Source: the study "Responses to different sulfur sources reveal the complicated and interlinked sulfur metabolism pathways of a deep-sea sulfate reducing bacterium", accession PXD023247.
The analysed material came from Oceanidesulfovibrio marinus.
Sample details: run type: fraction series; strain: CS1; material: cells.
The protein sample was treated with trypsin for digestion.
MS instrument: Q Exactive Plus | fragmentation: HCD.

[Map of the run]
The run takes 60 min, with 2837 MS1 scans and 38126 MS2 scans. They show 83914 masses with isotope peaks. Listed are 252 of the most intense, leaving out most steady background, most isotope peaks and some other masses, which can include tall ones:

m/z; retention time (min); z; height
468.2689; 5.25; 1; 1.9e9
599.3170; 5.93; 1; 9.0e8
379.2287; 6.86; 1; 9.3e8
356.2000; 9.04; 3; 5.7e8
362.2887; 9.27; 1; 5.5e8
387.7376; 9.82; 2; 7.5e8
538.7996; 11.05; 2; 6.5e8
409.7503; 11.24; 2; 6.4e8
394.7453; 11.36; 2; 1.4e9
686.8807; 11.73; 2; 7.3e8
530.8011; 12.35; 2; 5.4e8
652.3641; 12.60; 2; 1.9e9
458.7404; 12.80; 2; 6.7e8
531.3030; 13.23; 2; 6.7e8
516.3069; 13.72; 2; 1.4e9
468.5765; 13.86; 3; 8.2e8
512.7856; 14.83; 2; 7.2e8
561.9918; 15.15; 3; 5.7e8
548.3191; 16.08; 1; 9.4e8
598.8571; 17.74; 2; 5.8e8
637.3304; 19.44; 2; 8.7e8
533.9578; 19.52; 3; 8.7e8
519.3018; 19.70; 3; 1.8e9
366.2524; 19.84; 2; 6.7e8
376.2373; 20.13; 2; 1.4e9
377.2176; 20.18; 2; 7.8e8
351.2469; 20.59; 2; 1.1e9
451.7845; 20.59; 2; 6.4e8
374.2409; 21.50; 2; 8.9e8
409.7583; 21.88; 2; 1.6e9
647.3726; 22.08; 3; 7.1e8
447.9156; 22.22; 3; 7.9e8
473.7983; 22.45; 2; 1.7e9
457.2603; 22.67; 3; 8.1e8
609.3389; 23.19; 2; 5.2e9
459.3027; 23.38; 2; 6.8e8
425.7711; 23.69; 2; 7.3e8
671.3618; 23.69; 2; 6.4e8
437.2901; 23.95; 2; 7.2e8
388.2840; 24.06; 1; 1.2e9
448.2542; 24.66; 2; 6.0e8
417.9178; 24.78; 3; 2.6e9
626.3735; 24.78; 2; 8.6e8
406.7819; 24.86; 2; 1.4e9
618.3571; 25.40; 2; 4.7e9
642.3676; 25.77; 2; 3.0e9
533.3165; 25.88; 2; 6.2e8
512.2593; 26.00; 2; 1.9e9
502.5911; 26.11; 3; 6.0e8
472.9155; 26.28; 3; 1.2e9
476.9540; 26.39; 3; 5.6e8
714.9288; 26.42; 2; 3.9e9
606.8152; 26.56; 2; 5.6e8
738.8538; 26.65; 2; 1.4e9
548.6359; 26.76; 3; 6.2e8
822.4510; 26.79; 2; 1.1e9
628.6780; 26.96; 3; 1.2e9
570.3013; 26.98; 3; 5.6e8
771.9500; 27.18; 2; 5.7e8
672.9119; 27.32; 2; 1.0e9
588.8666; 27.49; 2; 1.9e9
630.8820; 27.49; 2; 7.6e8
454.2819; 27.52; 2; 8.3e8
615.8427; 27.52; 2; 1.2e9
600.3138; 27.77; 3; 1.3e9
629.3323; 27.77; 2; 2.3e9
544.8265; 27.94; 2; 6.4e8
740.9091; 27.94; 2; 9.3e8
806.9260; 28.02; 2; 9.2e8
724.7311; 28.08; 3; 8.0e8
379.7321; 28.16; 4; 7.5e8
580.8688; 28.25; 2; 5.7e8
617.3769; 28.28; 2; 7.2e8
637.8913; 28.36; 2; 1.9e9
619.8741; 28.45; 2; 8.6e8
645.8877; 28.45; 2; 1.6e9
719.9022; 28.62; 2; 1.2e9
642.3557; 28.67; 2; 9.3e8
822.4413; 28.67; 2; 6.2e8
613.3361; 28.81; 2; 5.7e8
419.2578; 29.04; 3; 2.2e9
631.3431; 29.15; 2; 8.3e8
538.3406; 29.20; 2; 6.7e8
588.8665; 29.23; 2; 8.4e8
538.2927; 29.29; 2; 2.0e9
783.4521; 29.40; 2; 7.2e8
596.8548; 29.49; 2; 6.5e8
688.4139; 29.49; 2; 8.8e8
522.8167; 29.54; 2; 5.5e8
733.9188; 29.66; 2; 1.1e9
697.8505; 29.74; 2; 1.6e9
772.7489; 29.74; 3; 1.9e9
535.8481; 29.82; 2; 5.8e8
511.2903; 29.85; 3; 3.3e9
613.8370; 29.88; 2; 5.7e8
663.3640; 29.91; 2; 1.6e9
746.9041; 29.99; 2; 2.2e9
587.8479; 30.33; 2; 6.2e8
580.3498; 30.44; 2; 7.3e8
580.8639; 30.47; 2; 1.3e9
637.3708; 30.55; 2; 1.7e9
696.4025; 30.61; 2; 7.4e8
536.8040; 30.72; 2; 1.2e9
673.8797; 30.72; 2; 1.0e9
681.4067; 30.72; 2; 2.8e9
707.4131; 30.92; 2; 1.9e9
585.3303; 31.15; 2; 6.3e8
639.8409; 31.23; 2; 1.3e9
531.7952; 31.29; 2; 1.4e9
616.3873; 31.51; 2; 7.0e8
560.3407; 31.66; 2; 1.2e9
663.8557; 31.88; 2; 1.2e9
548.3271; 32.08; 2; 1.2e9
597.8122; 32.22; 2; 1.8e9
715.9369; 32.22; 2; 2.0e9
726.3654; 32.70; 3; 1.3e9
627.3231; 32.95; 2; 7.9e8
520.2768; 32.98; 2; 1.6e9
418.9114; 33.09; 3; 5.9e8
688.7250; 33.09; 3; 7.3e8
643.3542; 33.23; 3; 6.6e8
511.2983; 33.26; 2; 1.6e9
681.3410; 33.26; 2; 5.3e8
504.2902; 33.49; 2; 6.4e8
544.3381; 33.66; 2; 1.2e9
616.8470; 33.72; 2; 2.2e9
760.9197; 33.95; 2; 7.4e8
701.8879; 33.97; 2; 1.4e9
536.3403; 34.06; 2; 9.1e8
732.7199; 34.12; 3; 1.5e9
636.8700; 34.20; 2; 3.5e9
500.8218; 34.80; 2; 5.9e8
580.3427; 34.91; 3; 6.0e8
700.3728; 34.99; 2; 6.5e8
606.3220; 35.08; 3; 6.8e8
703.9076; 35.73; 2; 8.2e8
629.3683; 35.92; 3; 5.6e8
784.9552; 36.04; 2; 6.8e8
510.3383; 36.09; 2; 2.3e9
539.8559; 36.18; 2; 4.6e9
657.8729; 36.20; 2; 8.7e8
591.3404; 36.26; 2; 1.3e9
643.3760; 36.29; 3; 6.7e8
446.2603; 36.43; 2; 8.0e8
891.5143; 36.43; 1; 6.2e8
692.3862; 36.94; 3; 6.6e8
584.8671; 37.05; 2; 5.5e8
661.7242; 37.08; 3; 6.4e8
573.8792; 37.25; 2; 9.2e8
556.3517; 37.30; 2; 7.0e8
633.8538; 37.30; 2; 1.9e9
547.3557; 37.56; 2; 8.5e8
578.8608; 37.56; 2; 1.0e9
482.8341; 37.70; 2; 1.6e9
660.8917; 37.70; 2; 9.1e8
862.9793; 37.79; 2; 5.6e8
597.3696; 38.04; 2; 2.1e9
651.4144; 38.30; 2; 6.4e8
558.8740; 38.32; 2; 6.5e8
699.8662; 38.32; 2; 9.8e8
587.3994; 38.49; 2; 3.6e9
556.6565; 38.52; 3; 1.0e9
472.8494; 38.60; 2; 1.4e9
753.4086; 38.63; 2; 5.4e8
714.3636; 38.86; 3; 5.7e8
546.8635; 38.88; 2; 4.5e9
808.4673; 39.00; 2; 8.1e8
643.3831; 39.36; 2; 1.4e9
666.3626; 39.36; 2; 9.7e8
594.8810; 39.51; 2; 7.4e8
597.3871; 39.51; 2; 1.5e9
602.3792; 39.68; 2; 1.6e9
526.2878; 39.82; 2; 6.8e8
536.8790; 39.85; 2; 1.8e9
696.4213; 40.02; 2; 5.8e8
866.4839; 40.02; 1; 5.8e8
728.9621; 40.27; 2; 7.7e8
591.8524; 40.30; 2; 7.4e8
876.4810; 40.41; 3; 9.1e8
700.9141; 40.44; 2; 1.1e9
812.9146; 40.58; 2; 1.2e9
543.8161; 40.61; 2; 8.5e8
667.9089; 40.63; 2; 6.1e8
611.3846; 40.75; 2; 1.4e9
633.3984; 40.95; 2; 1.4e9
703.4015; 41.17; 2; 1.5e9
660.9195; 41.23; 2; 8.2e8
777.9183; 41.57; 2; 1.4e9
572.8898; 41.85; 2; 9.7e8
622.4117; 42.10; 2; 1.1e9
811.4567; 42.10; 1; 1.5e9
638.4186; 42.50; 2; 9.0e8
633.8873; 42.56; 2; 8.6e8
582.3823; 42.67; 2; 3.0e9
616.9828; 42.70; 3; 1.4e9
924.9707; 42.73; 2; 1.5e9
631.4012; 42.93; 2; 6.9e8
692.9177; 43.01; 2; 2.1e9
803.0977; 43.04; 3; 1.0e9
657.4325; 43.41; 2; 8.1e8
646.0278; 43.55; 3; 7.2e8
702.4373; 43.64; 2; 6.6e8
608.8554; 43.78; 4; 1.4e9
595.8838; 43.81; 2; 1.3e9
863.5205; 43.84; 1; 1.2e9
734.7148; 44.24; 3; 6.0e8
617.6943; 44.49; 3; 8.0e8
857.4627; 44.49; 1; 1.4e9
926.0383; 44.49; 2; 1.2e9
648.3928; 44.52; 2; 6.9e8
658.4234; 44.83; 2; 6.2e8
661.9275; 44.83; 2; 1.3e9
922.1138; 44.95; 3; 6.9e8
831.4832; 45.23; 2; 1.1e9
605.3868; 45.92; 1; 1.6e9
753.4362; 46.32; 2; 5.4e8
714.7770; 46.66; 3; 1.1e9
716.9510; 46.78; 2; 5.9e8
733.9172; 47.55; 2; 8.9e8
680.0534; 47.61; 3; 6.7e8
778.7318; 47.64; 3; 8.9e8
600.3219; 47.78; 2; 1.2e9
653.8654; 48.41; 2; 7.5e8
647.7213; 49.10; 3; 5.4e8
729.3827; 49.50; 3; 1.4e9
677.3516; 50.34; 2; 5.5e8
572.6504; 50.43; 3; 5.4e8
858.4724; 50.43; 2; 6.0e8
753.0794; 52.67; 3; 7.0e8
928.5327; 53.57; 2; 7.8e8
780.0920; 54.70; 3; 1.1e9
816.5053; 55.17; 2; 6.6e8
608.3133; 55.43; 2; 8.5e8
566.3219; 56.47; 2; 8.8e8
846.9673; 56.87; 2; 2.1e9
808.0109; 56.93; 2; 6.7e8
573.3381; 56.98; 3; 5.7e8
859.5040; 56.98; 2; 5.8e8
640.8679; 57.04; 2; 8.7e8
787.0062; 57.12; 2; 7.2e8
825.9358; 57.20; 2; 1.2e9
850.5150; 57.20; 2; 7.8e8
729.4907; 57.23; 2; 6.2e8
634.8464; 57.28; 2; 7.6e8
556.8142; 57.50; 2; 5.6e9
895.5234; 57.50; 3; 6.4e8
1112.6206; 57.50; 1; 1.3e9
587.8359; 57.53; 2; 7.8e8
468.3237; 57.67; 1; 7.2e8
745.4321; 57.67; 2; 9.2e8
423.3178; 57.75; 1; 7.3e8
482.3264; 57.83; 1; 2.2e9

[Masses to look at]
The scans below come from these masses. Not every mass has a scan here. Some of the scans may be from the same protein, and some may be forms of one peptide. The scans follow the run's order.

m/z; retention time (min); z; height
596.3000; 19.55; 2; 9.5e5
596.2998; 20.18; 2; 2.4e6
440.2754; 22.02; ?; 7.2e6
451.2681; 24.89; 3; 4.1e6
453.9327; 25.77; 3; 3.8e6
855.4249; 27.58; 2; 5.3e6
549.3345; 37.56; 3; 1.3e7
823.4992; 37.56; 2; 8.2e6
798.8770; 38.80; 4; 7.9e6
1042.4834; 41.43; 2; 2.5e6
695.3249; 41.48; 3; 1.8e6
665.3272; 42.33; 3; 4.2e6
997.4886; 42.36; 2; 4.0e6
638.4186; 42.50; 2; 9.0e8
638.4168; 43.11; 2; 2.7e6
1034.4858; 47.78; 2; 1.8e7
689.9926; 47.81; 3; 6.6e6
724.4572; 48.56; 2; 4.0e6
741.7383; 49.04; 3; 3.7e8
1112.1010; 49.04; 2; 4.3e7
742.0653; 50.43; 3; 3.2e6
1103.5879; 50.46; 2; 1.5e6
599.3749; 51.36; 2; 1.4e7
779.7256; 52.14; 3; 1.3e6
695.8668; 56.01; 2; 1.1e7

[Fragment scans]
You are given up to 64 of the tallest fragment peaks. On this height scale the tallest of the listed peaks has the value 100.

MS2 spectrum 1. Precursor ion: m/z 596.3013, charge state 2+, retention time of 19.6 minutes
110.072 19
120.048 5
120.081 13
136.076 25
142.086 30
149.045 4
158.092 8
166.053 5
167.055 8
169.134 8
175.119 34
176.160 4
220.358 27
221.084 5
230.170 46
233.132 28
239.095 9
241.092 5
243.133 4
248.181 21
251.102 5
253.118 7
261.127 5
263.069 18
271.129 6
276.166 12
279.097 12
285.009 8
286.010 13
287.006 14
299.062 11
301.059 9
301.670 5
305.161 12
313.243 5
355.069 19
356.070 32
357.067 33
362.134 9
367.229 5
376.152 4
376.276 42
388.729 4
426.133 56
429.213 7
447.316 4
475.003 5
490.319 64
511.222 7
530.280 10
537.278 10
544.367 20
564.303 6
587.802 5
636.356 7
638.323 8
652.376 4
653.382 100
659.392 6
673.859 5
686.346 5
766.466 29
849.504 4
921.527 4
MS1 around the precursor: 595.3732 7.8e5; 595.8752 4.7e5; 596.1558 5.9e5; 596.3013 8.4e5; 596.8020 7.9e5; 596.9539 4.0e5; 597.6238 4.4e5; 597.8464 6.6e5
Leading candidate: YDM[+15.9949]IYNK[+229.1629] [0.99]
Protein: Amino acid ABC transporter substrate-binding protein (DQK91_19230, A0A6P1ZBH2)
Matched peaks:
* 136.076 = Y immonium
* 230.170 = intact tag
* 251.102 = a2
* 279.097 = b2
* 362.134 = b3-CH4SO
* 376.152 = internal-DM[+15.9949]I
* 376.276 = y1
* 426.133 = b3
* 490.319 = y2
* 564.303 = p-CH4SO++
* 636.356 = y3-NH3
* 653.382 = y3
* 766.466 = y4
* 849.504 = y5-CH4SO

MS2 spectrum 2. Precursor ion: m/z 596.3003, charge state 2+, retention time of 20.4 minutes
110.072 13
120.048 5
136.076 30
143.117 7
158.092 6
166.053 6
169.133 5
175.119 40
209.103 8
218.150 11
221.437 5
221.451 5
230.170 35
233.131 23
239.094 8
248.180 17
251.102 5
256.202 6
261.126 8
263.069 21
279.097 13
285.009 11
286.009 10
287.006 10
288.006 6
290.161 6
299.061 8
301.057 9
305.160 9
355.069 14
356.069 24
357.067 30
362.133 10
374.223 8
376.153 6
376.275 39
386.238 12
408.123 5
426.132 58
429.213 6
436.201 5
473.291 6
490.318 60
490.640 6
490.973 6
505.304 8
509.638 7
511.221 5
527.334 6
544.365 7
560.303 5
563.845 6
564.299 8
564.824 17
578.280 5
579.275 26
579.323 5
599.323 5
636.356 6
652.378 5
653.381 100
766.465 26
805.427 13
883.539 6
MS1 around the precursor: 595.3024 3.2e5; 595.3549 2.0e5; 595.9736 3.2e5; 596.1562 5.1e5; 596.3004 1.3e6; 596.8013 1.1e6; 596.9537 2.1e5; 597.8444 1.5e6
Same precursor as scan 1. Shared peaks include that scan's b2, b3, y1, y2, y3 and y4.
Leading candidate: YDM[+15.9949]IYNK[+229.1629] [0.99]
Protein: Amino acid ABC transporter substrate-binding protein (DQK91_19230, A0A6P1ZBH2)
Matched peaks:
* 136.076 = Y immonium
* 230.170 = intact tag
* 251.102 = a2
* 279.097 = b2
* 362.133 = b3-CH4SO
* 376.153 = internal-DM[+15.9949]I
* 376.275 = y1
* 408.123 = b3-H2O
* 426.132 = b3
* 473.291 = y2-NH3
* 490.318 = y2
* 564.299 = p-CH4SO++
* 636.356 = y3-NH3
* 653.381 = y3
* 766.465 = y4

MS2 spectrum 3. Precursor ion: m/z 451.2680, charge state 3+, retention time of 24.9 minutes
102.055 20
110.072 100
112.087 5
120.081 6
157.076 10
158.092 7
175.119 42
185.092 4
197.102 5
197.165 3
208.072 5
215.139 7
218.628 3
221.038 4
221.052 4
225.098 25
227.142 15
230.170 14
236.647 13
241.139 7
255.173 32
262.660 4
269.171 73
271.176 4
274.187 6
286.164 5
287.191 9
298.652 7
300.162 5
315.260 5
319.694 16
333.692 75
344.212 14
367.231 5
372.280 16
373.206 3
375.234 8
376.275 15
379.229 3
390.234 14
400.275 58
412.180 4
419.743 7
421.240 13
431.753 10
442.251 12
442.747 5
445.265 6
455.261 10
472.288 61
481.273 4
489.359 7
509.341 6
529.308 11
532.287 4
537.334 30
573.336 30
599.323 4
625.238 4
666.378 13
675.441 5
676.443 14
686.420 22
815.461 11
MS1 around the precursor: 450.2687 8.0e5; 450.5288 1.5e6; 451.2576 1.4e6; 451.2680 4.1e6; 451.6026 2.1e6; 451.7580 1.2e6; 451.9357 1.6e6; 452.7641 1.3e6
Leading candidate: [+229.1629]-GIHELTPSIR [0.99]
Protein: Uncharacterized protein (DQK91_19975, A0A6P1ZBJ6)
Matched peaks:
* 102.055 = E immonium
* 110.072 = H immonium
* 112.087 = R-NH3 immonium
* 158.092 = y1-NH3
* 175.119 = y1
* 185.092 = internal-PS
* 215.139 = internal-LT
* 230.170 = intact tag
* 236.647 = y4++
* 269.171 = b3++
* 271.176 = y2-NH3
* 287.191 = b1
* 333.692 = b4++
* 372.280 = a2
* 375.234 = y3
* 390.234 = b5++
* 400.275 = b2
* 431.753 = b6-H2O++
* 445.265 = p-H2O+++
* 455.261 = y4-NH3
* 472.288 = y4
* 509.341 = a3
* 537.334 = b3
* 573.336 = y5
* 666.378 = b4
* 686.420 = y6
* 815.461 = y7

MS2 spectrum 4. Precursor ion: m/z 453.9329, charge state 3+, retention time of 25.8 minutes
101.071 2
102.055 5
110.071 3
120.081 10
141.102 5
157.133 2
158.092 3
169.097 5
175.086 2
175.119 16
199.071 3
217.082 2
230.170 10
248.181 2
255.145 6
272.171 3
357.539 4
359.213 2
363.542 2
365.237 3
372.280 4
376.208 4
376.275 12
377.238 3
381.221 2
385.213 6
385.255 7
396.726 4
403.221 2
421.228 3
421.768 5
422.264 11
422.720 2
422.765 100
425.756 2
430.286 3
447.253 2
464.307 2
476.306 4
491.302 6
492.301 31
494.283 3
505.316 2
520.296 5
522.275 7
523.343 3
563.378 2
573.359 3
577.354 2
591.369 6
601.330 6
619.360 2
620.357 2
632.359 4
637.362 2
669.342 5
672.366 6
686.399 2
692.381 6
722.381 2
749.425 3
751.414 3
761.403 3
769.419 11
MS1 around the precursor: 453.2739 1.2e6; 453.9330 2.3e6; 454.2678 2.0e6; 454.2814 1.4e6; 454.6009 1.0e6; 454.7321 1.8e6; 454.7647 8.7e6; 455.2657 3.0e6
Leading candidate: [+229.1629]-VYVPATDIPR [0.99]
Protein: Small ribosomal subunit protein uS8 (rpsH, A0A6P1ZCN8)
Matched peaks:
* 158.092 = y1-NH3
* 175.119 = y1
* 230.170 = intact tag
* 255.145 = y2-NH3
* 272.171 = y2
* 376.208 = y7-H2O++
* 385.213 = y7++
* 385.255 = y3
* 464.307 = a2
* 492.301 = b2
* 563.378 = a3
* 573.359 = b3-H2O
* 591.369 = b3
* 601.330 = y5
* 672.366 = y6
* 751.414 = y7-H2O
* 769.419 = y7

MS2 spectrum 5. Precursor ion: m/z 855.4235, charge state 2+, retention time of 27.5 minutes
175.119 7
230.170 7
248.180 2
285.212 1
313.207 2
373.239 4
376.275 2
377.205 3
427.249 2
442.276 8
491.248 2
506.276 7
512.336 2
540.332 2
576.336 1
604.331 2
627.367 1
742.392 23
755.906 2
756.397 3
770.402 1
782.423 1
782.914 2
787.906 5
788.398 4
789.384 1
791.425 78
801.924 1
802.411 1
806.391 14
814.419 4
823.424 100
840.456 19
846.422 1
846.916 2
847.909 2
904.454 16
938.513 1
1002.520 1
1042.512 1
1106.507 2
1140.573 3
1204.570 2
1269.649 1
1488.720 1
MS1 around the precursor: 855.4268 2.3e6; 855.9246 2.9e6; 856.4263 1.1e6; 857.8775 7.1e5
Leading candidate: [+229.1629]-M[+15.9949]NISDPVSDM[+15.9949]LAR [0.99]
Protein: Small ribosomal subunit protein uS8 (rpsH, A0A6P1ZCN8)
Matched peaks:
* 175.119 = y1
* 230.170 = intact tag
* 377.205 = b1
* 427.249 = b2-CH4SO
* 442.276 = y4-CH4SO
* 491.248 = b2
* 506.276 = y4
* 540.332 = b3-CH4SO
* 576.336 = a3
* 604.331 = b3
* 627.367 = b4-CH4SO
* 742.392 = b5-CH4SO
* 789.384 = y7-H2O
* 806.391 = b5
* 823.424 = p-CH4SO++
* 840.456 = y8-CH4SO
* 846.422 = p-H2O++
* 846.916 = p-NH3++
* 904.454 = y8
* 938.513 = b7-CH4SO
* 1002.520 = b7
* 1042.512 = y10-CH4SO
* 1106.507 = y10
* 1140.573 = b9-CH4SO
* 1204.570 = b9
* 1269.649 = y12-CH4SO

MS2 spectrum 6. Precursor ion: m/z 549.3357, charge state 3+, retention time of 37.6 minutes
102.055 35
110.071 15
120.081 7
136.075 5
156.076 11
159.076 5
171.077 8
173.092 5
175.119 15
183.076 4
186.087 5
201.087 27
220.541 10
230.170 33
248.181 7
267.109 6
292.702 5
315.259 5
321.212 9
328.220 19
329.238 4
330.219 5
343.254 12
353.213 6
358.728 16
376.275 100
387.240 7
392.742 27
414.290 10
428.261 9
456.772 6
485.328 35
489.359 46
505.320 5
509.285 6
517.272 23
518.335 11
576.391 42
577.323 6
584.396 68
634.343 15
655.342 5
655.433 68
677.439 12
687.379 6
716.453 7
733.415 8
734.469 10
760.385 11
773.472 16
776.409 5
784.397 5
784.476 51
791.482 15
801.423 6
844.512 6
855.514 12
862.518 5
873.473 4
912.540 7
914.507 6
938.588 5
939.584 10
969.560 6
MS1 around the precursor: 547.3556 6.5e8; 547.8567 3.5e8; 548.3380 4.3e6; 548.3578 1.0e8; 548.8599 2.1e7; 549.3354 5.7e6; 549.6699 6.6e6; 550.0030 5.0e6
Leading candidate: [+229.1629]-LAAVAEAGGTSLK[+229.1629] [0.99]
Protein: RidA family protein (E8L03_07315, A0ABX6NDS1)
Matched peaks:
* 102.055 = E immonium
* 159.076 = internal-GT
* 173.092 = internal-AE-CO
* 183.076 = internal-AE-H2O
* 186.087 = internal-AGG
* 201.087 = internal-AE
* 230.170 = intact tag
* 315.259 = a1
* 330.219 = y4-H2O++
* 343.254 = b1
* 358.728 = y5-H2O++
* 376.275 = y1
* 387.240 = y6-H2O++
* 414.290 = b2
* 485.328 = b3
* 489.359 = y2
* 576.391 = y3
* 584.396 = b4
* 655.433 = b5
* 677.439 = y4
* 716.453 = y5-H2O
* 773.472 = y6-H2O
* 784.476 = b6
* 791.482 = y6
* 844.512 = y7-H2O
* 855.514 = b7
* 862.518 = y7
* 912.540 = b8
* 969.560 = b9

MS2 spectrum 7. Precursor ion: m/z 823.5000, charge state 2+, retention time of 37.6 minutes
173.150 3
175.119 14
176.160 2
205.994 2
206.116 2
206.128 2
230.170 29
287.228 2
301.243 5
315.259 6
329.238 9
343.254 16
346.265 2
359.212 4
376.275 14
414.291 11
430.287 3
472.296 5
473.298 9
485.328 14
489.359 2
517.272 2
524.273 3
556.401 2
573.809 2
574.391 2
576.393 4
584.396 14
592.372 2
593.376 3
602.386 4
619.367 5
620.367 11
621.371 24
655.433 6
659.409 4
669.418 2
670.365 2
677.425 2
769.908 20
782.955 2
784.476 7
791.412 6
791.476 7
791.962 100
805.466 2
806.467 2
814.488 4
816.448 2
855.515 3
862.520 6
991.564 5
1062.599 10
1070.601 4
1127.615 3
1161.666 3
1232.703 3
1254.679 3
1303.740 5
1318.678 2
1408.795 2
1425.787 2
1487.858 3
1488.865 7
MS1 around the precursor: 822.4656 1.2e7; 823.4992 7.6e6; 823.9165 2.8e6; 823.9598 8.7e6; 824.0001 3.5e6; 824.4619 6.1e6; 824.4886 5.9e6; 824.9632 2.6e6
The same neutral mass as scan 6, in a different charge state and at about the same time. Shared peaks include scan 6's b5, b6, b7, y1, y2, y3, y6 and y7.
Leading candidate: [+229.1629]-LAAVAEAGGTSLK[+229.1629] [0.99]
Protein: RidA family protein (E8L03_07315, A0ABX6NDS1)
Matched peaks:
* 230.170 = intact tag
* 315.259 = a1
* 343.254 = b1
* 376.275 = y1
* 414.291 = b2
* 485.328 = b3
* 489.359 = y2
* 556.401 = a4
* 576.393 = y3
* 584.396 = b4
* 655.433 = b5
* 784.476 = b6
* 791.476 = y6
* 814.488 = p-H2O++
* 855.515 = b7
* 862.520 = y7
* 991.564 = y8
* 1062.599 = y9
* 1070.601 = b10
* 1161.666 = y10
* 1232.703 = y11
* 1303.740 = y12

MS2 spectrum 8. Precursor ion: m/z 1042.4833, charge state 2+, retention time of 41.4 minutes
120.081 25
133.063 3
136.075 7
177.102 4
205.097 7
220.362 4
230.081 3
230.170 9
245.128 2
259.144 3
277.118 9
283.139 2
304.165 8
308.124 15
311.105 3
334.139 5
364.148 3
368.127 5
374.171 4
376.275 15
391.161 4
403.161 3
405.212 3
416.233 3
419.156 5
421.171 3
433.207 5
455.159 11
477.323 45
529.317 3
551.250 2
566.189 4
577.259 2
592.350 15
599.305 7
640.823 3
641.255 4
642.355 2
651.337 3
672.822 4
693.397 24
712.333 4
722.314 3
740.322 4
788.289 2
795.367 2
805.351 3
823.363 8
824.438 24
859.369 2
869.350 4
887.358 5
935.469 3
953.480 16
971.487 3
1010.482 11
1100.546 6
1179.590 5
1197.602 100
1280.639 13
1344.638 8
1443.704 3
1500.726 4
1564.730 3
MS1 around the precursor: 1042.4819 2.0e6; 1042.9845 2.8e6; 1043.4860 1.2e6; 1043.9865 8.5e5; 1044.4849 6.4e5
Leading candidate: VGFESGYM[+15.9949]PFEMTDTK[+229.1629] [0.99]
Protein: Amino acid ABC transporter substrate-binding protein (DQK91_19230, A0A6P1ZBH2)
Matched peaks:
* 120.081 = F immonium
* 136.075 = Y immonium
* 177.102 = internal-GF-CO
* 205.097 = internal-GF
* 230.170 = intact tag
* 245.128 = internal-PF
* 277.118 = internal-FE
* 304.165 = b3
* 308.124 = internal-SGY
* 311.105 = internal-YM[+15.9949]
* 334.139 = internal-GFE
* 364.148 = internal-FES
* 368.127 = internal-GYM[+15.9949]
* 374.171 = internal-PFE
* 376.275 = y1
* 405.212 = a4
* 421.171 = internal-GFES
* 433.207 = b4
* 455.159 = internal-SGYM[+15.9949]
* 477.323 = y2
* 577.259 = b6
* 592.350 = y3
* 599.305 = y8++
* 640.823 = y9-CH4SO++
* 672.822 = y9++
* 693.397 = y4
* 712.333 = a7
* 722.314 = b7-H2O
* 740.322 = b7
* 823.363 = b8-CH4SO
* 824.438 = y5
* 859.369 = a8
* 869.350 = b8-H2O
* 887.358 = b8
* 935.469 = y6-H2O
* 953.480 = y6
* 1010.482 = p-CH4SO++
* 1100.546 = y7
* 1179.590 = y8-H2O
* 1197.602 = y8
* 1280.639 = y9-CH4SO
* 1344.638 = y9
* 1443.704 = y10-CH4SO
* 1500.726 = y11-CH4SO
* 1564.730 = y11

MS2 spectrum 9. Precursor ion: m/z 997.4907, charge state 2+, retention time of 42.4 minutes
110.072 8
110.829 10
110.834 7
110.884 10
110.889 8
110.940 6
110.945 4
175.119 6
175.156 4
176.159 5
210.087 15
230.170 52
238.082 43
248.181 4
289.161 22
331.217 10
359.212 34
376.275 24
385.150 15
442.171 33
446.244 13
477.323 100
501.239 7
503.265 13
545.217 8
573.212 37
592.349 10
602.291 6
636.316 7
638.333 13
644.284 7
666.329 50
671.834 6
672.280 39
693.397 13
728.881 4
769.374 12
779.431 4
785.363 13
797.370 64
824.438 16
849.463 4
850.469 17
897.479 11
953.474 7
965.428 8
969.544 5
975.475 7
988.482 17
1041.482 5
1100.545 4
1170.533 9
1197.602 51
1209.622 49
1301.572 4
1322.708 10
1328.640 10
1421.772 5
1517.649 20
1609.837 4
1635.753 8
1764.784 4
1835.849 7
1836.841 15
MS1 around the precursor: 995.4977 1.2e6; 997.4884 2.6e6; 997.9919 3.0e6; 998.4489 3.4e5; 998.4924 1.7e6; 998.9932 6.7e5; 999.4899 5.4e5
Relative to scan 8, the neutral mass is about 89.99 Da lighter. The peaks in common include that scan's y1, y2, y3, y4, y5, y6, y7 and y8. Shifted by that mass: scan 8's b8 to 797.370 (b5 here).
Leading candidate: [+229.1629]-ESGYMPFEMTDTK[+229.1629] [0.99]
Protein: Amino acid ABC transporter substrate-binding protein (DQK91_19230, A0A6P1ZBH2)
Matched peaks:
* 230.170 = intact tag
* 331.217 = a1
* 359.212 = b1
* 376.275 = y1
* 446.244 = b2
* 477.323 = y2
* 503.265 = b3
* 592.349 = y3
* 638.333 = a4
* 666.329 = b4
* 693.397 = y4
* 769.374 = a5
* 797.370 = b5
* 824.438 = y5
* 953.474 = y6
* 988.482 = p-H2O++
* 1041.482 = b7
* 1100.545 = y7
* 1170.533 = b8
* 1197.602 = y8
* 1301.572 = b9
* 1328.640 = y9
* 1517.649 = b11
* 1635.753 = y12

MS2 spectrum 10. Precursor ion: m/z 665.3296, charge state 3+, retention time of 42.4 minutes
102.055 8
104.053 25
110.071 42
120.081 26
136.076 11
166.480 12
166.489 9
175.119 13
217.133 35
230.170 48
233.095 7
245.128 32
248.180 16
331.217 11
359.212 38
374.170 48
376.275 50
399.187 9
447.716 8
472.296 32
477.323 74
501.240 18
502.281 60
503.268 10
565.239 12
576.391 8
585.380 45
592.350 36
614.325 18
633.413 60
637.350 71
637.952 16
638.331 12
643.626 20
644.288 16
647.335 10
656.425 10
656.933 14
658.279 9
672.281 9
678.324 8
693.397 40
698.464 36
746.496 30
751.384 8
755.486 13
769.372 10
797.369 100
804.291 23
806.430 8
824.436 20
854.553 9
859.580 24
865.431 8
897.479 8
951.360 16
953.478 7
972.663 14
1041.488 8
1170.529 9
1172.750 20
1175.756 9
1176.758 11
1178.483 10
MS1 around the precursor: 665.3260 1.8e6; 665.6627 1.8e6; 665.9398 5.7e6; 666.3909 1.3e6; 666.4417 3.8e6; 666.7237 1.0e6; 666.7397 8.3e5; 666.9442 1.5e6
The same neutral mass as scan 9, at another charge and at about the same time. The peaks in common include that scan's b7, b8, y1, y2, y3, y4, y5 and y6.
Leading candidate: [+229.1629]-ESGYMPFEMTDTK[+229.1629] [0.99]
Protein: Amino acid ABC transporter substrate-binding protein (DQK91_19230, A0A6P1ZBH2)
Matched peaks:
* 102.055 = E immonium
* 104.053 = M immonium
* 120.081 = F immonium
* 136.076 = Y immonium
* 230.170 = intact tag
* 331.217 = a1
* 359.212 = b1
* 374.170 = internal-PFE
* 376.275 = y1
* 477.323 = y2
* 503.268 = b3
* 592.350 = y3
* 693.397 = y4
* 769.372 = a5
* 797.369 = b5
* 806.430 = y5-H2O
* 824.436 = y5
* 953.478 = y6
* 1041.488 = b7
* 1170.529 = b8

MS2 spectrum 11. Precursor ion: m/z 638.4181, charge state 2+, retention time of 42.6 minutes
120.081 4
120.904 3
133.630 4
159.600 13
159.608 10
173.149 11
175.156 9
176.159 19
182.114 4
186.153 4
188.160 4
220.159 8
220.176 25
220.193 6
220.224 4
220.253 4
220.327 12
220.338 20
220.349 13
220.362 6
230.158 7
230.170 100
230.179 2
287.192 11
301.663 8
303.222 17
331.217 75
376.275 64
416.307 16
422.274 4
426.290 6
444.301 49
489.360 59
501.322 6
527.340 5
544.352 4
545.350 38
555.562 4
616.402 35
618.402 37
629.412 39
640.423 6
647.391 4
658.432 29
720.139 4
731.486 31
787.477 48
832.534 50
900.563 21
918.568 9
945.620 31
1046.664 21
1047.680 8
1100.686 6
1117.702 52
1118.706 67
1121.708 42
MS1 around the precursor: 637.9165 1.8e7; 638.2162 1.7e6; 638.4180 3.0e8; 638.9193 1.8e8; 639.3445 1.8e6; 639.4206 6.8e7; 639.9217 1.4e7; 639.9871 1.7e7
Leading candidate: [+229.1629]-TITLELK[+229.1629] [0.99]
Protein: Small ribosomal subunit protein uS8 (rpsH, A0A6P1ZCN8)
Matched peaks:
* 230.170 = intact tag
* 303.222 = a1
* 331.217 = b1
* 376.275 = y1
* 416.307 = a2
* 426.290 = b2-H2O
* 444.301 = b2
* 489.360 = y2
* 527.340 = b3-H2O
* 545.350 = b3
* 618.402 = y3
* 629.412 = p-H2O++
* 640.423 = b4-H2O
* 658.432 = b4
* 731.486 = y4
* 787.477 = b5
* 832.534 = y5
* 900.563 = b6
* 945.620 = y6

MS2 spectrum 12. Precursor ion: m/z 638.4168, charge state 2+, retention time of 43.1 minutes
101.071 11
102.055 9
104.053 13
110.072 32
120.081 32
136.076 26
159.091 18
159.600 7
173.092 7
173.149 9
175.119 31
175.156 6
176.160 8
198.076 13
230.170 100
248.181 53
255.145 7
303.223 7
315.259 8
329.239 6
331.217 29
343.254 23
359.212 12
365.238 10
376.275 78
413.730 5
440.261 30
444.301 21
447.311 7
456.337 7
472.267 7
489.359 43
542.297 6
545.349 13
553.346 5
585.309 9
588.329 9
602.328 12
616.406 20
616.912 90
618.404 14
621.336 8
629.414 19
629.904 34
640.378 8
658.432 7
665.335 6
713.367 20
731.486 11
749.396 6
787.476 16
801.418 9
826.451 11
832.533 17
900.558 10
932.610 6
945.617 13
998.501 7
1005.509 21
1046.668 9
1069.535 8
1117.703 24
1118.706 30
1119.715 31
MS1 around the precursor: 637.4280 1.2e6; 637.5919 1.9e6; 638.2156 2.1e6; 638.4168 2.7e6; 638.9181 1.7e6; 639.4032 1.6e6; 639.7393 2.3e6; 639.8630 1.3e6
Same precursor as scan 11. Shared peaks include that scan's b5, b6, y1, y2, y3, y4, y5 and y6.
Leading candidate: [+229.1629]-TITLELK[+229.1629] [0.99]
Protein: Small ribosomal subunit protein uS8 (rpsH, A0A6P1ZCN8)
Matched peaks:
* 102.055 = E immonium
* 230.170 = intact tag
* 303.223 = a1
* 331.217 = b1
* 376.275 = y1
* 444.301 = b2
* 489.359 = y2
* 545.349 = b3
* 618.404 = y3
* 629.414 = p-H2O++
* 629.904 = p-NH3++
* 658.432 = b4
* 731.486 = y4
* 787.476 = b5
* 832.533 = y5
* 900.558 = b6
* 945.617 = y6

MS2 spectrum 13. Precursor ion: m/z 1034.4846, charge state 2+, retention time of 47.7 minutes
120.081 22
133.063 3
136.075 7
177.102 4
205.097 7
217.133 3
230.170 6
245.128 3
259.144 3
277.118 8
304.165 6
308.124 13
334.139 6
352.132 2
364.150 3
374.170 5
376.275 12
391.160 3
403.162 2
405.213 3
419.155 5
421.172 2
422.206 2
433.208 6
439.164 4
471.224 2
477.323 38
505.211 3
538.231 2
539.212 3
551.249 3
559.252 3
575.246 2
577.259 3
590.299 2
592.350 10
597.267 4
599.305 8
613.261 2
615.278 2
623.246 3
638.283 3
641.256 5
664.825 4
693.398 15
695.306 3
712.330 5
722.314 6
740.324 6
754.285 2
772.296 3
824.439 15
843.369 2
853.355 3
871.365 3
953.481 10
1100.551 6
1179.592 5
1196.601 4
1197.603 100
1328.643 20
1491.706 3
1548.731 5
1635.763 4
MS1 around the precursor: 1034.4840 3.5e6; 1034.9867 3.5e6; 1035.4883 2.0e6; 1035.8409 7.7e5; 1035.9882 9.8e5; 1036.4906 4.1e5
Compared with scan 8, the neutral mass is about 16.00 Da lighter. The peaks in common include scan 8's y2, y3, y4, y5, y6, y7, y8 and y8++. Shifted by that mass, divided by the ion's charge: that scan's b8 to 871.365, y9 to 1328.643, y9++ to 664.825, y11 to 1548.731.
Leading candidate: VGFESGYMPFEMTDTK[+229.1629] [0.99]
Protein: Amino acid ABC transporter substrate-binding protein (DQK91_19230, A0A6P1ZBH2)
Matched peaks:
* 120.081 = F immonium
* 136.075 = Y immonium
* 177.102 = internal-GF-CO
* 205.097 = internal-GF
* 217.133 = internal-PF-CO
* 230.170 = intact tag
* 245.128 = internal-PF
* 277.118 = internal-FE
* 304.165 = b3
* 308.124 = internal-SGY
* 334.139 = internal-GFE
* 352.132 = internal-GYM
* 364.150 = internal-FES
* 374.170 = internal-PFE
* 376.275 = y1
* 405.213 = a4
* 421.172 = internal-GFES
* 433.208 = b4
* 439.164 = internal-SGYM
* 477.323 = y2
* 505.211 = internal-MPFE
* 559.252 = b6-H2O
* 577.259 = b6
* 590.299 = y8-H2O++
* 592.350 = y3
* 599.305 = y8++
* 664.825 = y9++
* 693.398 = y4
* 712.330 = a7
* 722.314 = b7-H2O
* 740.324 = b7
* 824.439 = y5
* 843.369 = a8
* 853.355 = b8-H2O
* 871.365 = b8
* 953.481 = y6
* 1100.551 = y7
* 1179.592 = y8-H2O
* 1197.603 = y8
* 1328.643 = y9
* 1491.706 = y10
* 1548.731 = y11
* 1635.763 = y12

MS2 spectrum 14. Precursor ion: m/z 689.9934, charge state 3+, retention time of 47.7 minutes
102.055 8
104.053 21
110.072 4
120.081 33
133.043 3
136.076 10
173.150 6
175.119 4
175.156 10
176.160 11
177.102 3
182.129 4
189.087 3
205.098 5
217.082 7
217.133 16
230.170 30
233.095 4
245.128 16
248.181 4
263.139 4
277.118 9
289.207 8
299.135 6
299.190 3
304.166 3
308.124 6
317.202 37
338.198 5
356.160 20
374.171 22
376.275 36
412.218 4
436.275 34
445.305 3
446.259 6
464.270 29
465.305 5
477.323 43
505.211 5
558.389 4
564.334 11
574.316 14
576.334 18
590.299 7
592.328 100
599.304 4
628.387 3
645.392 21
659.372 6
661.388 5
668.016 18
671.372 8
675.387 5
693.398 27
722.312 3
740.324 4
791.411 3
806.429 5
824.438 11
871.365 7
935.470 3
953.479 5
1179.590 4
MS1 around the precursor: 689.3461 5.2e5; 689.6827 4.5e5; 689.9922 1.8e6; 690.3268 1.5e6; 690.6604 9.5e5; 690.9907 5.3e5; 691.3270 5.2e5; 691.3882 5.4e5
Same neutral mass as scan 13, at another charge and at about the same time. Shared peaks include that scan's b7, b8, y1, y2, y4, y5, y6 and y8++.
Leading candidate: VGFESGYMPFEMTDTK[+229.1629] [0.99]
Protein: Amino acid ABC transporter substrate-binding protein (DQK91_19230, A0A6P1ZBH2)
Matched peaks:
* 102.055 = E immonium
* 104.053 = M immonium
* 120.081 = F immonium
* 136.076 = Y immonium
* 230.170 = intact tag
* 304.166 = b3
* 308.124 = internal-SGY
* 338.198 = y4-H2O++
* 356.160 = internal-PFE-H2O
* 374.171 = internal-PFE
* 376.275 = y1
* 477.323 = y2
* 505.211 = internal-MPFE
* 590.299 = y8-H2O++
* 599.304 = y8++
* 675.387 = y4-H2O
* 693.398 = y4
* 722.312 = b7-H2O
* 740.324 = b7
* 806.429 = y5-H2O
* 824.438 = y5
* 871.365 = b8
* 935.470 = y6-H2O
* 953.479 = y6
* 1179.590 = y8-H2O

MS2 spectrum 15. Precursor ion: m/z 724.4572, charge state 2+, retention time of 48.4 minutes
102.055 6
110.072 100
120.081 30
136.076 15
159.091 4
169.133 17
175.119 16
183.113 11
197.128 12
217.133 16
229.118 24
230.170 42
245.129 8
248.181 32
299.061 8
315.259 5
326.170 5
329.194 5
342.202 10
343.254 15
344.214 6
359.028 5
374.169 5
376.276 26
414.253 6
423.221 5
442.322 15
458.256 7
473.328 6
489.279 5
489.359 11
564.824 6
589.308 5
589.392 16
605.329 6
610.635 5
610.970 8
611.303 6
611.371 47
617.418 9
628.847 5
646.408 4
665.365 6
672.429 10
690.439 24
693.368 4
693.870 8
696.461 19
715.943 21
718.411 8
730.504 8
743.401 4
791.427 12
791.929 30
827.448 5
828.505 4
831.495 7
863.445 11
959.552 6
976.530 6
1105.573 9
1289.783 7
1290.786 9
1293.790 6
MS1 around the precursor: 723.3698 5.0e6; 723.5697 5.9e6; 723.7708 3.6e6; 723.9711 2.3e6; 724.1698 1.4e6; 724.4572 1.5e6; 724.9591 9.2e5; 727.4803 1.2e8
Leading candidate: [+229.1629]-NNFLLQLK[+229.1629] [0.90]
Protein: Amino acid ABC transporter substrate-binding protein (DQK91_19230, A0A6P1ZBH2)
Matched peaks:
* 120.081 = F immonium
* 230.170 = intact tag
* 344.214 = b1
* 376.276 = y1
* 458.256 = b2
* 489.359 = y2
* 605.329 = b3
* 617.418 = y3
* 715.943 = p-NH3++
* 718.411 = b4
* 730.504 = y4
* 831.495 = b5
* 959.552 = b6

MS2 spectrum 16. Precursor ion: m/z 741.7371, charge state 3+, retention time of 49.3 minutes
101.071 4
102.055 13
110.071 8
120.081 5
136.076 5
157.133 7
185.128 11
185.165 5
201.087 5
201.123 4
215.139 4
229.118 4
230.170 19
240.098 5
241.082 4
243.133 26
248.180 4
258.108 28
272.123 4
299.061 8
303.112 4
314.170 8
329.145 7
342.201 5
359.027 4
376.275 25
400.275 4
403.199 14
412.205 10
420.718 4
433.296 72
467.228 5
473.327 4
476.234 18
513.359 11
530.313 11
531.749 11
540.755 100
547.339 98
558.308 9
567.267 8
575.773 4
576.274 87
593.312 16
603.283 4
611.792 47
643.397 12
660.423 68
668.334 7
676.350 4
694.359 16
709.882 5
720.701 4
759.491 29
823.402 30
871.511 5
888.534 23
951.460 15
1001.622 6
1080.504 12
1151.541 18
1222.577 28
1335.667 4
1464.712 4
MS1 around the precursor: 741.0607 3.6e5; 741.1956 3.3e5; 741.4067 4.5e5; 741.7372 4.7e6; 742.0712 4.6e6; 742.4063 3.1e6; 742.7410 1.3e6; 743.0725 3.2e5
Leading candidate: [+229.1629]-SFETEQEAALEVLNGK[+229.1629] [0.99]
Protein: Amino acid ABC transporter substrate-binding protein (DQK91_19230, A0A6P1ZBH2)
Matched peaks:
* 101.071 = Q immonium
* 102.055 = E immonium
* 120.081 = F immonium
* 157.133 = internal-AL-CO
* 185.128 = internal-AL
* 201.087 = internal-EA
* 201.123 = internal-EV-CO
* 215.139 = internal-LE-CO
* 229.118 = internal-EV
* 230.170 = intact tag
* 240.098 = internal-EQ-H2O
* 243.133 = internal-LE
* 258.108 = internal-EQ
* 272.123 = internal-EAA
* 314.170 = internal-ALE
* 329.145 = internal-QEA
* 342.201 = internal-LEV
* 376.275 = y1
* 433.296 = y2
* 530.313 = y3-NH3
* 547.339 = y3
* 593.312 = b3
* 643.397 = y4-NH3
* 660.423 = y4
* 676.350 = b4-H2O
* 694.359 = b4
* 759.491 = y5
* 823.402 = b5
* 871.511 = y6-NH3
* 888.534 = y6
* 951.460 = b6
* 1001.622 = y7
* 1080.504 = b7
* 1151.541 = b8
* 1222.577 = b9
* 1335.667 = b10
* 1464.712 = b11

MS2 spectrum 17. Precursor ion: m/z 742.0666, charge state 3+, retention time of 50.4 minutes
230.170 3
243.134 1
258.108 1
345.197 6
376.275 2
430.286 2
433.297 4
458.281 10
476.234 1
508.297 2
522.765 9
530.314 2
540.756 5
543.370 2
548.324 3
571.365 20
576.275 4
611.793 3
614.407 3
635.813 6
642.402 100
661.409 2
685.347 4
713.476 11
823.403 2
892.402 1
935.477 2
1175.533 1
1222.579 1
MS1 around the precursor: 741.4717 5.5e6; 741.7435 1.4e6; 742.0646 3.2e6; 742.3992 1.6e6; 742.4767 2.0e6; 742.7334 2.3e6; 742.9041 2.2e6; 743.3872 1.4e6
Relative to scan 16, the neutral mass is about 0.99 Da heavier. Shared peaks include that scan's b5, b9, y1 and y2. Shifted by that mass: that scan's y3 to 548.324, y4 to 661.409.
Leading candidate: [+229.1629]-SFETEQEAALEVLN[+0.9840]GK[+229.1629] [0.90]
Protein: Amino acid ABC transporter substrate-binding protein (DQK91_19230, A0A6P1ZBH2)
Matched peaks:
* 230.170 = intact tag
* 376.275 = y1
* 433.297 = y2
* 530.314 = y3-H2O
* 548.324 = y3
* 661.409 = y4
* 823.403 = b5
* 1222.579 = b9

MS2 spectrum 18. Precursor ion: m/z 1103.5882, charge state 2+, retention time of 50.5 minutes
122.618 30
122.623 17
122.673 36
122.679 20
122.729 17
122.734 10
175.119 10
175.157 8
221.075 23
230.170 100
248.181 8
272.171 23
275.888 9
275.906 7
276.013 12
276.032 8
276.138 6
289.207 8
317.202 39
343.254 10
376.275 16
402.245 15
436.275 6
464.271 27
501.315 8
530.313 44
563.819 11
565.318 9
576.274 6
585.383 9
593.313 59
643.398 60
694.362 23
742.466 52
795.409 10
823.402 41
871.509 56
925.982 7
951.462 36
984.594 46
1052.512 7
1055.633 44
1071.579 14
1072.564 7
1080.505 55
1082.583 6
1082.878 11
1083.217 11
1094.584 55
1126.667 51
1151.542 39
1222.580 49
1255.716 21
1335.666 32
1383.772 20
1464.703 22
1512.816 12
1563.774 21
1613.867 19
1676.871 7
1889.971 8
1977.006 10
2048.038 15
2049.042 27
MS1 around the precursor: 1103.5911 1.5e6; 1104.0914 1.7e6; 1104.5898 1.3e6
Compared with scan 16, this peptide measures about 17.03 Da lighter. Recurring here: that scan's b5, b6, b7, b8, b9, b10, b11 and y1. Shifted by that mass: scan 16's y3 to 530.313, y4 to 643.398, y5 to 742.466, y6 to 871.509, y7 to 984.594.
Leading candidate: [+229.1629]-SFETEQEAALEVLN[-17.0265]GK[+229.1629] [0.75]
Protein: Amino acid ABC transporter substrate-binding protein (DQK91_19230, A0A6P1ZBH2), if the peptide is right
Matched peaks:
* 230.170 = intact tag
* 289.207 = a1
* 317.202 = b1
* 376.275 = y1
* 436.275 = a2
* 464.271 = b2
* 530.313 = y3
* 565.318 = a3
* 593.313 = b3
* 643.398 = y4
* 694.362 = b4
* 742.466 = y5
* 795.409 = a5
* 823.402 = b5
* 871.509 = y6
* 951.462 = b6
* 984.594 = y7
* 1052.512 = a7
* 1055.633 = y8
* 1080.505 = b7
* 1094.584 = p-H2O++
* 1126.667 = y9
* 1151.542 = b8
* 1222.580 = b9
* 1255.716 = y10
* 1335.666 = b10
* 1383.772 = y11
* 1464.703 = b11
* 1512.816 = y12
* 1563.774 = b12
* 1613.867 = y13
* 1676.871 = b13
* 1889.971 = y15

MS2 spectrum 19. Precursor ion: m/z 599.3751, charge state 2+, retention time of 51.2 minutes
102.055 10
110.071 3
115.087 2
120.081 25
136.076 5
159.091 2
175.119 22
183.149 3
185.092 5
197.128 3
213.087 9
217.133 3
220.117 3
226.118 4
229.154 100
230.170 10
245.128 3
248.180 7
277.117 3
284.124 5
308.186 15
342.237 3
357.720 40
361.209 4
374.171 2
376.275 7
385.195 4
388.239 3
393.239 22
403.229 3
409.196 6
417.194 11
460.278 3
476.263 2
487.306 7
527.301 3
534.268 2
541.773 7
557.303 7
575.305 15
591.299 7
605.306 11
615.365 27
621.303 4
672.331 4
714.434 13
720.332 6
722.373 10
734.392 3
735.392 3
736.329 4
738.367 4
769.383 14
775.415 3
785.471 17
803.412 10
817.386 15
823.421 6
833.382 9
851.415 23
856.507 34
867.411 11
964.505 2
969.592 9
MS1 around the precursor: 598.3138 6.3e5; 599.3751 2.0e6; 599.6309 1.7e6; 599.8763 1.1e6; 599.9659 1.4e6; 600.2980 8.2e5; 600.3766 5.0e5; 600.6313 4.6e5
Leading candidate: [+229.1629]-SAVQVAALPL [0.99]
Protein: RidA family protein (E8L03_07315, A0ABX6NDS1)
Matched peaks:
* 229.154 = y2
* 230.170 = intact tag
* 342.237 = y3
* 388.239 = b2
* 487.306 = b3
* 615.365 = b4
* 714.434 = b5
* 785.471 = b6
* 856.507 = b7
* 969.592 = b8

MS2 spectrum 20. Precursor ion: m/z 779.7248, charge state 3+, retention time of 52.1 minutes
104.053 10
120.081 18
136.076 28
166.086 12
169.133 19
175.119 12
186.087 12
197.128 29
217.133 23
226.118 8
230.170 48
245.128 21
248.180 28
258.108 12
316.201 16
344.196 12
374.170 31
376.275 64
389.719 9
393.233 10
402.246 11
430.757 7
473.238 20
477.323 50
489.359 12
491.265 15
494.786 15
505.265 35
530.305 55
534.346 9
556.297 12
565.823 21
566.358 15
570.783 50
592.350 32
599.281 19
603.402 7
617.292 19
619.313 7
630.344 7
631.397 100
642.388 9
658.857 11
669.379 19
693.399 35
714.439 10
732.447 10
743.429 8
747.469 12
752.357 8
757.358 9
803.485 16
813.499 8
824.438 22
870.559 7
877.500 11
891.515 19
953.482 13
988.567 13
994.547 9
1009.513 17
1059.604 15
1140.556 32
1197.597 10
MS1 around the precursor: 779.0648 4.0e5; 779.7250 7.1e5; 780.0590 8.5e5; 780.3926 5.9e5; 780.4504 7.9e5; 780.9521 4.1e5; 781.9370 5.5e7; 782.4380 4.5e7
Relative to scan 14, this peptide measures about 269.19 Da heavier. Recurring here: scan 14's y1, y2, y4, y5 and y6. Shifted by that mass: scan 14's b7 to 1009.513 (b9 here), b8 to 1140.556 (b10 here).
Leading candidate: LRVGFESGYMPFEMTDTK[+229.1629] [0.99]
Protein: Amino acid ABC transporter substrate-binding protein (DQK91_19230, A0A6P1ZBH2)
Matched peaks:
* 104.053 = M immonium
* 120.081 = F immonium
* 136.076 = Y immonium
* 230.170 = intact tag
* 374.170 = internal-PFE
* 376.275 = y1
* 477.323 = y2
* 505.265 = b9++
* 570.783 = b10++
* 592.350 = y3
* 619.313 = b11++
* 693.399 = y4
* 757.358 = b13++
* 824.438 = y5
* 953.482 = y6
* 1009.513 = b9
* 1140.556 = b10
* 1197.597 = y8

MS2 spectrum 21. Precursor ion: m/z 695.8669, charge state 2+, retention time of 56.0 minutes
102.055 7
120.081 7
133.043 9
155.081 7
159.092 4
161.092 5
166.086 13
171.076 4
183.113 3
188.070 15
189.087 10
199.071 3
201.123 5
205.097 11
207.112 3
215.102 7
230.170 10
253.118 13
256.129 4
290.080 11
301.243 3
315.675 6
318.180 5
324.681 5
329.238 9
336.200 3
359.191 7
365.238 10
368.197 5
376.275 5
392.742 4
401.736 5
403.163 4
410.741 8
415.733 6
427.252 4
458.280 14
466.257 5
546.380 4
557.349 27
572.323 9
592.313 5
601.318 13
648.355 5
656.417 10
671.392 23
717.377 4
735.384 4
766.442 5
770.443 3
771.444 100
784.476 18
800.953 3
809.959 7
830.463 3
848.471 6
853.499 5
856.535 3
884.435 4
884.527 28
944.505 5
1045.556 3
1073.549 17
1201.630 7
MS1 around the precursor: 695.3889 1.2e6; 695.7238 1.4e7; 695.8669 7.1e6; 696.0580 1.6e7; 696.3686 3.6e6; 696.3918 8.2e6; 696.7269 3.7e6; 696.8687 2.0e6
Leading candidate: [+229.1629]-VGGEVLC[+57.0215]EIW [0.99]
Protein: Small ribosomal subunit protein uS8 (rpsH, A0A6P1ZCN8)
Matched peaks:
* 102.055 = E immonium
* 133.043 = C(cam) immonium
* 159.092 = W immonium
* 205.097 = y1
* 230.170 = intact tag
* 301.243 = a1
* 318.180 = y2
* 329.238 = b1
* 572.323 = b4
* 671.392 = b5
* 784.476 = b6
* 944.505 = b7
* 1045.556 = a8
* 1073.549 = b8

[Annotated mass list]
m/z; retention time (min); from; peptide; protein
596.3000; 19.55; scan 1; YDM[+15.9949]IYNK[+229.1629]; Amino acid ABC transporter substrate-binding protein (A0A6P1ZBH2)
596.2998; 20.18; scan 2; YDM[+15.9949]IYNK[+229.1629]; Amino acid ABC transporter substrate-binding protein (A0A6P1ZBH2)
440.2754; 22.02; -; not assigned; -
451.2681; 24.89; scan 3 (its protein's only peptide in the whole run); [+229.1629]-GIHELTPSIR; Uncharacterized protein (A0A6P1ZBJ6) (rests on one peptide)
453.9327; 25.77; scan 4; [+229.1629]-VYVPATDIPR; rpsH
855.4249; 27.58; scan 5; [+229.1629]-M[+15.9949]NISDPVSDM[+15.9949]LAR; rpsH
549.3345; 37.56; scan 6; [+229.1629]-LAAVAEAGGTSLK[+229.1629]; RidA family protein (A0ABX6NDS1)
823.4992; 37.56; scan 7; [+229.1629]-LAAVAEAGGTSLK[+229.1629]; RidA family protein (A0ABX6NDS1)
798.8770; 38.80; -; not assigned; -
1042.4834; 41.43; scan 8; VGFESGYM[+15.9949]PFEMTDTK[+229.1629]; Amino acid ABC transporter substrate-binding protein (A0A6P1ZBH2)
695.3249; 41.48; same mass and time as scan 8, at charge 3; VGFESGYM[+15.9949]PFEMTDTK[+229.1629]; Amino acid ABC transporter substrate-binding protein (A0A6P1ZBH2)
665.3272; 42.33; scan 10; [+229.1629]-ESGYMPFEMTDTK[+229.1629]; Amino acid ABC transporter substrate-binding protein (A0A6P1ZBH2)
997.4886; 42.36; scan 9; [+229.1629]-ESGYMPFEMTDTK[+229.1629]; Amino acid ABC transporter substrate-binding protein (A0A6P1ZBH2)
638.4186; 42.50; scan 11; [+229.1629]-TITLELK[+229.1629]; rpsH
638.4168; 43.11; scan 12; [+229.1629]-TITLELK[+229.1629]; rpsH
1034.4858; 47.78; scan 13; VGFESGYMPFEMTDTK[+229.1629]; Amino acid ABC transporter substrate-binding protein (A0A6P1ZBH2)
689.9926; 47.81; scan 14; VGFESGYMPFEMTDTK[+229.1629]; Amino acid ABC transporter substrate-binding protein (A0A6P1ZBH2)
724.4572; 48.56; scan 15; [+229.1629]-NNFLLQLK[+229.1629]; Amino acid ABC transporter substrate-binding protein (A0A6P1ZBH2)
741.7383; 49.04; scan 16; [+229.1629]-SFETEQEAALEVLNGK[+229.1629]; Amino acid ABC transporter substrate-binding protein (A0A6P1ZBH2)
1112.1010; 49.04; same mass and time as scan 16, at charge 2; [+229.1629]-SFETEQEAALEVLNGK[+229.1629]; Amino acid ABC transporter substrate-binding protein (A0A6P1ZBH2)
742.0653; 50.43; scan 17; [+229.1629]-SFETEQEAALEVLN[+0.9840]GK[+229.1629]; Amino acid ABC transporter substrate-binding protein (A0A6P1ZBH2)
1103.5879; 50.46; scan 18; [+229.1629]-SFETEQEAALEVLN[-17.0265]GK[+229.1629] (uncertain); Amino acid ABC transporter substrate-binding protein (A0A6P1ZBH2), if the peptide is right
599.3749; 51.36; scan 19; [+229.1629]-SAVQVAALPL; RidA family protein (A0ABX6NDS1)
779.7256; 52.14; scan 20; LRVGFESGYMPFEMTDTK[+229.1629]; Amino acid ABC transporter substrate-binding protein (A0A6P1ZBH2)
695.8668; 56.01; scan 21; [+229.1629]-VGGEVLC[+57.0215]EIW; rpsH

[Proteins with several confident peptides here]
- Scans 1, 2, 8, 9, 10, 13, 14, 15, 16, 17 and 20: 6 peptides of Amino acid ABC transporter substrate-binding protein (DQK91_19230, A0A6P1ZBH2). These scans cover residues 40-57, 174-189, 241-248 and 253-259 of its 272 residues. Scan 18 may belong here too.
- Scans 4, 5, 11, 12 and 21: 4 peptides of Small ribosomal subunit protein uS8 (rpsH, A0A6P1ZCN8). These scans cover residues 1-13, 55-61, 82-91 and 118-127 of its 127 residues.
- Scans 6, 7 and 19: 2 peptides of RidA family protein (E8L03_07315, A0ABX6NDS1). These scans cover residues 59-71 and 105-114 of its 128 residues.